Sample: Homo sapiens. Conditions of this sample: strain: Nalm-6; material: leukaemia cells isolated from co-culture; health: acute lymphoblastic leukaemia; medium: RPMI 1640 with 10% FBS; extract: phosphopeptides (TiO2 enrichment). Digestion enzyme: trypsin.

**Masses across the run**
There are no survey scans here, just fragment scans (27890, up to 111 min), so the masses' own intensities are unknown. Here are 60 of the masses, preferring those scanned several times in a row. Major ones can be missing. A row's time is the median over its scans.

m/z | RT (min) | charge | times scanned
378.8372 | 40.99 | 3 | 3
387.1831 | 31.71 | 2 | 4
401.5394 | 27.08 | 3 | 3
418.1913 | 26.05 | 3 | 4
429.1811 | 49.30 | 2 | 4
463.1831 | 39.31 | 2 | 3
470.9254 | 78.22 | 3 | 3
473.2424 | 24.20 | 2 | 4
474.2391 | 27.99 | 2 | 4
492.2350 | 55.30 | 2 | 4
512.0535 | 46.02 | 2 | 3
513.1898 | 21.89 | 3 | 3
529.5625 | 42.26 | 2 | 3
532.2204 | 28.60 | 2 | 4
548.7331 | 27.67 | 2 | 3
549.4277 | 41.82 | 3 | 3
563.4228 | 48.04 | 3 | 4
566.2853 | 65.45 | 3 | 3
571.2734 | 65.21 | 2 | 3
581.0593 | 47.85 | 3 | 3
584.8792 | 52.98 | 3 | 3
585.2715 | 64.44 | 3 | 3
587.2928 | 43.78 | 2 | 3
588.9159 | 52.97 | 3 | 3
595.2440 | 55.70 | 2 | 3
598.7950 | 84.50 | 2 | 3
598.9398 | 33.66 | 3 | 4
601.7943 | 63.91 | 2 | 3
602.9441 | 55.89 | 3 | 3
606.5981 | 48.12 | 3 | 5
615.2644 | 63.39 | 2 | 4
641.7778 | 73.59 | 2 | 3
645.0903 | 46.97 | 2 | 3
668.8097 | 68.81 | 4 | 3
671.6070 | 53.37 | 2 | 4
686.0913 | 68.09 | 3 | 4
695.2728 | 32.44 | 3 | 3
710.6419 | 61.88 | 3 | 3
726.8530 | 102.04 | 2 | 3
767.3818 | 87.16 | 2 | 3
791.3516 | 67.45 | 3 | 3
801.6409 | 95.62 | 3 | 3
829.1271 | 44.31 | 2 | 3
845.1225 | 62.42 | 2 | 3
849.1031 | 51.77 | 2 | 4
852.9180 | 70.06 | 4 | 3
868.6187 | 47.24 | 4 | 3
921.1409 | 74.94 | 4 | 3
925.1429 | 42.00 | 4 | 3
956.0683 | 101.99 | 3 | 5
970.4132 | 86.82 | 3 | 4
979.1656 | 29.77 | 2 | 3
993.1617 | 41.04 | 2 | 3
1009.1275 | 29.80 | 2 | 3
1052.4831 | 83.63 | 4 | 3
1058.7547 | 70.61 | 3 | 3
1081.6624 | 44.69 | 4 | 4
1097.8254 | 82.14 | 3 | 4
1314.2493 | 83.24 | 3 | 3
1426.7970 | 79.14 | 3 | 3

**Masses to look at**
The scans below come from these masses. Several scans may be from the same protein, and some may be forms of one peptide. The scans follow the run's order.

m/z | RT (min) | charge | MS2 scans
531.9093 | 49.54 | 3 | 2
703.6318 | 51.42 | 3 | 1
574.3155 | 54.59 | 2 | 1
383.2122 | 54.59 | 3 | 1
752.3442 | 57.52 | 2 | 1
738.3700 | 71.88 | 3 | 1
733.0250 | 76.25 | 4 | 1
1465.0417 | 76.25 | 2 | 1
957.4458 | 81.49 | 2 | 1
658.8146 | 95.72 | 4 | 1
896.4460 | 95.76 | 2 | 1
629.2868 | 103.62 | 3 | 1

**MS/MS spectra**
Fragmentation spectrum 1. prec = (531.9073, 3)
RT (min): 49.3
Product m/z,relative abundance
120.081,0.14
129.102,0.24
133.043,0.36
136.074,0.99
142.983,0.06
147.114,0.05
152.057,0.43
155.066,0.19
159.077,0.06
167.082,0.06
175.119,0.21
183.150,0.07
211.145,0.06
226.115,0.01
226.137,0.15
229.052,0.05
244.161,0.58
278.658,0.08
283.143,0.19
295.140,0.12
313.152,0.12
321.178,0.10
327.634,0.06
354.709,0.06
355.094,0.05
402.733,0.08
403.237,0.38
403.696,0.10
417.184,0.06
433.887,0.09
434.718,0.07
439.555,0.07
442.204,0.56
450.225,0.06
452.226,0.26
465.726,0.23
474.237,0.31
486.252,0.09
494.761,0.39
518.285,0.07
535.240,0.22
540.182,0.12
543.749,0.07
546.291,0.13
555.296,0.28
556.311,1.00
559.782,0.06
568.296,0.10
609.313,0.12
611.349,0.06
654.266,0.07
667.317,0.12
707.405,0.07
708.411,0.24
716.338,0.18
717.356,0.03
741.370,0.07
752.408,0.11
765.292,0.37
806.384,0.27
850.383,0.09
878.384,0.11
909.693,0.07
Proposed sequence: RSS(ph)EPQLC(cam)PGSAPK
Posterior probability: 0.50
Other contenders: RS(ph)SEPQLC(cam)PGSAPK (0.40)
These differ only in where the modification sits.
Identified fragments (first sequence): 556.311 (y(6)); 244.161 (y(2)); 442.204 (b(4)-H3PO4); 765.292 (b(6)); 133.043 (immonium C(cam)); 129.102 (y(1)-H2O); 716.338 (y(7)); 313.152 (internal PGSA); 667.317 (b(6)-H3PO4); 540.182 (b(4)); 878.384 (b(7)); 850.383 (a(7)); 278.658 (y(6) 2+); 147.114 (y(1))

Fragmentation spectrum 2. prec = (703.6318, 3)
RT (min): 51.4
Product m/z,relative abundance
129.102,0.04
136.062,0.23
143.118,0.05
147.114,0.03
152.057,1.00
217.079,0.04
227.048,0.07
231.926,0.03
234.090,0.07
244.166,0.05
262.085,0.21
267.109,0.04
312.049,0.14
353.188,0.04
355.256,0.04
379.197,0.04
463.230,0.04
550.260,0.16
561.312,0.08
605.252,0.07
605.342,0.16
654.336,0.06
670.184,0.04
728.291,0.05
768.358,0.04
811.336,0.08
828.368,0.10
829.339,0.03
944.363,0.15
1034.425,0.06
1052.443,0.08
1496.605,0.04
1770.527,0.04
Proposed sequence: TC(cam)PVHESPSGIDTSETS(ph)PK
Posterior probability: 0.60
Other contenders: TC(cam)PVHESPSGIDTS(ph)ETSPK (0.15); TC(cam)PVHESPSGIDTSET(ph)SPK (0.15)
These differ only in where the modification sits.
Identified fragments (first sequence): 262.085 (b(2)); 550.260 (internal PVHES); 944.363 (y(8)); 811.336 (b(7)); 1052.443 (b(10)); 234.090 (a(2)); 1034.425 (b(10)-H2O); 244.166 (y(2)); 728.291 (y(6)); 1496.605 (y(14)-H2O); 463.230 (internal PVHE); 129.102 (y(1)-H2O); 829.339 (y(7)); 147.114 (y(1))

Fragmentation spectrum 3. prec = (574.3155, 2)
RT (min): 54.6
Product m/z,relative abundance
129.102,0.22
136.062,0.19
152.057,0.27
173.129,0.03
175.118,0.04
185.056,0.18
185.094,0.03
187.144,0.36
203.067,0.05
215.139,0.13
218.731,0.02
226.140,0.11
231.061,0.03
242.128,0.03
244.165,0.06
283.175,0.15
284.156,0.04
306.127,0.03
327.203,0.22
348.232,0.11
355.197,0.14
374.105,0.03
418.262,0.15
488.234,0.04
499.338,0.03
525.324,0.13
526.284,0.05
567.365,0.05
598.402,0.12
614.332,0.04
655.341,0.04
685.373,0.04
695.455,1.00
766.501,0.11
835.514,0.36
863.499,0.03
Proposed sequence: TIS(ph)APVVRPK
Posterior probability: 0.99
Identified fragments: 695.455 (y(6)); 187.144 (a(2)); 835.514 (y(8)-H3PO4); 129.102 (y(1)-H2O); 418.262 (y(8)-H3PO4 2+); 355.197 (b(4)-H3PO4); 525.324 (p-H3PO4 2+); 215.139 (b(2)); 598.402 (y(5)); 348.232 (y(6) 2+); 766.501 (y(7)); 244.165 (y(2)); 284.156 (b(3)-H3PO4); 499.338 (y(4))

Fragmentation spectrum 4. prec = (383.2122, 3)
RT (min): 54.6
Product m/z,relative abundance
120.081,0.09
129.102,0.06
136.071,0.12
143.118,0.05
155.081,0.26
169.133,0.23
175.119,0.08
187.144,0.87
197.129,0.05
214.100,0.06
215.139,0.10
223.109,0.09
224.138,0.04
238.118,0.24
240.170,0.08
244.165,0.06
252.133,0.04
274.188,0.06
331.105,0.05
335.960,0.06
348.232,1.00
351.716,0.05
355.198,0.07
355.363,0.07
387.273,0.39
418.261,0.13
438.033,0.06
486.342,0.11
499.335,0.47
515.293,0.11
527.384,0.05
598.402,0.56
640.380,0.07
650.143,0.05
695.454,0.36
Same neutral mass as scan 3, in a different charge state and at about the same time. Recurring here: scan 3's b(2), y(2), y(4), y(5), y(6) and y(6) 2+.
Proposed sequence: TIS(ph)APVVRPK
Posterior probability: 0.98
Identified fragments: 348.232 (y(6) 2+); 187.144 (a(2)); 598.402 (y(5)); 499.335 (y(4)); 695.454 (y(6)); 418.261 (y(8)-H3PO4 2+); 215.139 (b(2)); 355.198 (b(4)-H3PO4); 244.165 (y(2)); 129.102 (y(1)-H2O); 197.129 (b(2)-H2O)

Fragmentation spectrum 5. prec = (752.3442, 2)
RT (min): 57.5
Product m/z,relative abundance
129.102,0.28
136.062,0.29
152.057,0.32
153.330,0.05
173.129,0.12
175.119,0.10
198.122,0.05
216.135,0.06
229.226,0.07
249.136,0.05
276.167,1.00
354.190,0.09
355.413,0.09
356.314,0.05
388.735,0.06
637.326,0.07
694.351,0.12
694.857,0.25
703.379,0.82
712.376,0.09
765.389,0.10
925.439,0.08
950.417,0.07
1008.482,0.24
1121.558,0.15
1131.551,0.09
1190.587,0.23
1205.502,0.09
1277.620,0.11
Proposed sequence: KSS(ph)INEQFVDTR
Posterior probability: 0.95
Other contenders: KS(ph)SINEQFVDTR (0.05)
These differ only in where the modification sits.
Identified fragments (first sequence): 276.167 (y(2)); 1008.482 (y(8)); 1190.587 (y(10)-H3PO4); 1121.558 (y(9)); 1277.620 (y(11)-H3PO4); 175.119 (y(1)); 765.389 (y(6)); 637.326 (y(5)); 216.135 (b(2)); 198.122 (b(2)-H2O)

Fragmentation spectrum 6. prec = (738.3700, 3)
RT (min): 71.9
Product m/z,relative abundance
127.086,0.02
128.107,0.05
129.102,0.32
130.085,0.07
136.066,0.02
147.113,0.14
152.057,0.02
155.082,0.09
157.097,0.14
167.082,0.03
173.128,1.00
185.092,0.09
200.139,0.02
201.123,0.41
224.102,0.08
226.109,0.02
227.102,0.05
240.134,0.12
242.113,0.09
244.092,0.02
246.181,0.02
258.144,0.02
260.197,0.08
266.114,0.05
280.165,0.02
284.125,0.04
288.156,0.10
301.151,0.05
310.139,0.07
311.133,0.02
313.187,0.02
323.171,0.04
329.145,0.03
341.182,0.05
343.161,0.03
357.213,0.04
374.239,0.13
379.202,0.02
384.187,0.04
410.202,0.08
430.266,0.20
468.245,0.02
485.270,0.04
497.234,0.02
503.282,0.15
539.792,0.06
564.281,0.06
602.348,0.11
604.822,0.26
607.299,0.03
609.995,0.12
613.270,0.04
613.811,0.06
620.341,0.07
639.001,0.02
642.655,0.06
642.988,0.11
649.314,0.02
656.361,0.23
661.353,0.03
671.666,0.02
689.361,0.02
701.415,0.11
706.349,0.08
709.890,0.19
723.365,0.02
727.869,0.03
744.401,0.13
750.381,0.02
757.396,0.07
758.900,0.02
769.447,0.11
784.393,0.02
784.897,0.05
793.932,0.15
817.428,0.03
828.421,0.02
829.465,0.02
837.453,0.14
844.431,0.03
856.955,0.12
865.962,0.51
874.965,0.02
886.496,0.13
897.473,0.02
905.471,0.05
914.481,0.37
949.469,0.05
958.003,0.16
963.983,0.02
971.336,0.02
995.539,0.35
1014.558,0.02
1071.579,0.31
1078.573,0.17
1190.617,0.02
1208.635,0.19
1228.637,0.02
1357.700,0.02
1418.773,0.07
Proposed sequence: TVSPGSVS(ph)PIHGQGQVVENLK
Posterior probability: 0.99
Identified fragments: 173.128 (a(2)); 865.962 (y(17)-H3PO4 2+); 201.123 (b(2)); 914.481 (y(18)-H3PO4 2+); 129.102 (y(1)-H2O); 1071.579 (y(10)); 604.822 (y(11) 2+); 709.890 (y(13) 2+); 1208.635 (y(11)); 958.003 (y(19)-H3PO4 2+); 503.282 (y(4)); 793.932 (y(15)-H3PO4 2+); 147.113 (y(1)); 157.097 (internal SP-CO); 837.453 (y(16)-H3PO4 2+); 744.401 (y(14)-H3PO4 2+); 886.496 (y(8)); 374.239 (y(3)); 602.348 (y(5)); 701.415 (y(6)); 642.988 (y(18) 3+ iso1); 288.156 (b(3)); 185.092 (internal SP); 242.113 (internal SPG); 155.082 (internal PG); 224.102 (internal SPG-H2O); 260.197 (y(2)); 1418.773 (y(13)); 757.396 (b(16)-H3PO4 2+); 130.085 (y(1)-NH3); 642.655 (y(18) 3+); 341.182 (internal VSPG); 485.270 (y(4)-H2O); 357.213 (y(3)-NH3); 329.145 (internal SPGS); 167.082 (internal SP-H2O); 343.161 (internal VEN); 1190.617 (y(11)-H2O); 671.666 (y(19) 3+); 1014.558 (y(9)); 127.086 (internal PG-CO); 244.092 (internal EN)

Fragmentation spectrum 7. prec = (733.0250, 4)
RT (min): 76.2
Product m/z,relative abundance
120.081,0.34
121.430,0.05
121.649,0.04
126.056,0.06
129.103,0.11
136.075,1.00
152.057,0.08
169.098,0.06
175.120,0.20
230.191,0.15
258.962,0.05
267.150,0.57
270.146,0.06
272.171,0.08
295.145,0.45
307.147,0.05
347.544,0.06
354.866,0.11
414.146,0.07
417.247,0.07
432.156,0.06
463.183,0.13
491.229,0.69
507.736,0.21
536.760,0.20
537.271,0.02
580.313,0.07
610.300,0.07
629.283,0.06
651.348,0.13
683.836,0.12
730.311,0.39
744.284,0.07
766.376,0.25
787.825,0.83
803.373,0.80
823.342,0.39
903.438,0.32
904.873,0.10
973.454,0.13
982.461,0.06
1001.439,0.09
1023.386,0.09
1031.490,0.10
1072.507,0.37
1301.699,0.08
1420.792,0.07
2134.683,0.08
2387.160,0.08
Proposed sequence: EGMNPSYDEYADS(ph)DEDQHDAYLER
Posterior probability: 0.99
Identified fragments: 136.075 (immonium Y); 787.825 (y(13)-H3PO4 2+); 823.342 (y(14)-H3PO4 2+); 730.311 (y(12)-H3PO4 2+); 903.438 (y(7)); 766.376 (y(6)); 507.736 (y(8)-NH3 2+); 175.120 (y(1)); 463.183 (internal PSYD); 651.348 (y(5)); 1031.490 (y(8)); 904.873 (y(15)-H3PO4 2+); 1023.386 (b(9)); 417.247 (y(3)); 580.313 (y(4)); 414.146 (b(4)-H2O); 629.283 (y(10)-H2O 2+); 432.156 (b(4))

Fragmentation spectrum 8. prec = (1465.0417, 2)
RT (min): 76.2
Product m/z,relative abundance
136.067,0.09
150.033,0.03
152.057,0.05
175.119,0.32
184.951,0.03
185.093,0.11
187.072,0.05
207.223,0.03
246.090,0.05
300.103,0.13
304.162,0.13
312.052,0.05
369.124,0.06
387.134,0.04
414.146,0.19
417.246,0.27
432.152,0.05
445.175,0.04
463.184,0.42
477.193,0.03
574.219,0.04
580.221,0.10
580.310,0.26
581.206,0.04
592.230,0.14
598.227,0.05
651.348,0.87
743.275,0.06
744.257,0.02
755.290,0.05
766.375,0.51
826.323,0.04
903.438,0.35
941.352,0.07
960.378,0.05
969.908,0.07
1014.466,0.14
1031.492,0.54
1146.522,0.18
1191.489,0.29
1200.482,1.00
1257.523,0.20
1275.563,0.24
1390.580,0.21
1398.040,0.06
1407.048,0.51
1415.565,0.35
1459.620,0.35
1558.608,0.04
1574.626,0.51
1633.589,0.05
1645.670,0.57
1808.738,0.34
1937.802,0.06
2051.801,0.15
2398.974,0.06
Same neutral mass as scan 7, at another charge and at about the same time. The peaks in common include that scan's b(4), y(1), y(3), y(4), y(5), y(6), y(7) and y(8).
Proposed sequence: EGMNPSYDEYADS(ph)DEDQHDAYLER
Posterior probability: 0.99
Identified fragments: 1200.482 (y(20)-H3PO4 2+); 651.348 (y(5)); 1645.670 (y(14)-H3PO4); 1031.492 (y(8)); 1574.626 (y(13)-H3PO4); 766.375 (y(6)); 463.184 (internal PSYD); 1459.620 (y(12)-H3PO4); 903.438 (y(7)); 1808.738 (y(15)-H3PO4); 175.119 (y(1)); 417.246 (y(3)); 580.310 (y(4)); 1275.563 (y(10)); 1390.580 (y(11)); 414.146 (b(4)-H2O); 1146.522 (y(9)); 592.230 (internal PSYDE); 1014.466 (y(8)-NH3); 304.162 (y(2)); 300.103 (b(3)-H2O); 185.093 (internal PS); 755.290 (internal PSYDEY); 187.072 (b(2)); 432.152 (b(4)); 246.090 (internal MN); 598.227 (b(6)-H2O)

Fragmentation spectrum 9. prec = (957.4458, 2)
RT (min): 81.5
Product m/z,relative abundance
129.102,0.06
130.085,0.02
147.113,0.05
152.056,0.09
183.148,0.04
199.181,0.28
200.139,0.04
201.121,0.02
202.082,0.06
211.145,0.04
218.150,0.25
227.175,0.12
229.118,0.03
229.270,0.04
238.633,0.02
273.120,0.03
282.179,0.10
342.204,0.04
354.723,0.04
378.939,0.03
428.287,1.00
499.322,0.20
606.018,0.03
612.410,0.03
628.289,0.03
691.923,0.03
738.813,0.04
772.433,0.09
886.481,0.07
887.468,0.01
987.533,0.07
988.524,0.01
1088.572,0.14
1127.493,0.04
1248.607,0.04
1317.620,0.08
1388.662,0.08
Proposed sequence: IISNAS(ph)C(cam)TTNC(cam)LAPLAK
Posterior probability: 0.90
Other contenders: IIS(ph)NASC(cam)TTNC(cam)LAPLAK (0.05)
These differ only in where the modification sits.
Identified fragments (first sequence): 428.287 (y(4)); 199.181 (a(2)); 218.150 (y(2)); 499.322 (y(5)); 1088.572 (y(10)); 227.175 (b(2)); 282.179 (internal LAP); 772.433 (y(7)); 1317.620 (y(12)-H3PO4); 1388.662 (y(13)-H3PO4); 987.533 (y(9)); 886.481 (y(8)); 129.102 (y(1)-H2O); 202.082 (internal SN); 147.113 (y(1)); 1248.607 (y(11)); 200.139 (y(2)-H2O); 183.148 (internal PL-CO); 211.145 (internal PL); 612.410 (y(6)); 273.120 (internal SNA); 201.121 (y(2)-NH3); 130.085 (y(1)-NH3)

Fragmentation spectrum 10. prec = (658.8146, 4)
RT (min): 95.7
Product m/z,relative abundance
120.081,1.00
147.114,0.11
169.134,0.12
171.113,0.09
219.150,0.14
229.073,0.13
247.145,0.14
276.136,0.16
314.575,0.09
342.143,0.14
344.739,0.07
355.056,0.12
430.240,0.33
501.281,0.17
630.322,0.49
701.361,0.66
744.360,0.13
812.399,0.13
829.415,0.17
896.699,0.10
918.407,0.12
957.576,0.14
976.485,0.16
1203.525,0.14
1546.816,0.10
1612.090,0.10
Proposed sequence: S(ph)NSAPLIHGLSDTSPVFQAEAPSAR
Posterior probability: 0.40
Other contenders: SNSAPLIHGLSDTS(ph)PVFQAEAPSAR (0.20); SNS(ph)APLIHGLSDTSPVFQAEAPSAR (0.20); SNSAPLIHGLS(ph)DTSPVFQAEAPSAR (0.05)
These differ only in where the modification sits.
Identified fragments (first sequence): 120.081 (immonium F); 701.361 (y(7)); 630.322 (y(6)); 430.240 (y(4)); 829.415 (y(8)); 501.281 (y(5)); 976.485 (y(9)); 276.136 (internal FQ); 342.143 (b(4)-H3PO4); 219.150 (internal VF-CO); 247.145 (internal VF); 812.399 (y(8)-NH3); 171.113 (internal GL)

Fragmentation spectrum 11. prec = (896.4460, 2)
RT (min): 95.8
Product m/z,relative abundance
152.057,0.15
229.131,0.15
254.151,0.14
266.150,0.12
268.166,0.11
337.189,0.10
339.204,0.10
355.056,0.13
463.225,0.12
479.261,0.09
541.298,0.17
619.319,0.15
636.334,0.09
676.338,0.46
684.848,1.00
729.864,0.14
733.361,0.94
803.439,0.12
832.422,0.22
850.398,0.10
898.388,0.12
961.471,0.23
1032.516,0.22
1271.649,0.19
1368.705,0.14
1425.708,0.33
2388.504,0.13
Proposed sequence: no reliable match

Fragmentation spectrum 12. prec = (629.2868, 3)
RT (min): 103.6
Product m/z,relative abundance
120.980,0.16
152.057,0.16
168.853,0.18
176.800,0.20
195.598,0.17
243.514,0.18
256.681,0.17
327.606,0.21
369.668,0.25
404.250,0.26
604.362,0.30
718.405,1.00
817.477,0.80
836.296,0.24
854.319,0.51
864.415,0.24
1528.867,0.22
Proposed sequence: SS(ph)PHGS(ph)LGSVVNSLSGLK
Posterior probability: 0.20
Other contenders: S(ph)S(ph)PHGSLGSVVNSLSGLK (0.20); SS(ph)PHGSLGS(ph)VVNSLSGLK (0.10); S(ph)SPHGS(ph)LGSVVNSLSGLK (0.05)
These differ only in where the modification sits.
Identified fragments (first sequence): 718.405 (y(7)); 817.477 (y(8)); 604.362 (y(6)); 404.250 (y(4))

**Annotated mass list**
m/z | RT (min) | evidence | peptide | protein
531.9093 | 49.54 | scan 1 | RSS(ph)EPQLC(cam)PGSAPK (site uncertain) | SH2D3C
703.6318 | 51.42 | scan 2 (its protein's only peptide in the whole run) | TC(cam)PVHESPSGIDTSETS(ph)PK (site uncertain) | GON4L (rests on one peptide)
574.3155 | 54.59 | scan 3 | TIS(ph)APVVRPK | MDM4
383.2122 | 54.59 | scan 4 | TIS(ph)APVVRPK | MDM4
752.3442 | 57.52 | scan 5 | KSS(ph)INEQFVDTR (site uncertain) | FRMD4B
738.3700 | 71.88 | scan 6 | TVSPGSVS(ph)PIHGQGQVVENLK | ITSN2
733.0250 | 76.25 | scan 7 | EGMNPSYDEYADS(ph)DEDQHDAYLER | SSRP1
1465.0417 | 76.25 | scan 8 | EGMNPSYDEYADS(ph)DEDQHDAYLER | SSRP1
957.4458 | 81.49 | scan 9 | IISNAS(ph)C(cam)TTNC(cam)LAPLAK (site uncertain) | GAPDH
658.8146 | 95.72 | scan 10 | S(ph)NSAPLIHGLSDTSPVFQAEAPSAR (site uncertain) | PABIR1
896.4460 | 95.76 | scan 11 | unlabelled | -
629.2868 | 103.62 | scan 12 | SS(ph)PHGS(ph)LGSVVNSLSGLK (only a guess) | DENND4C, if the peptide is right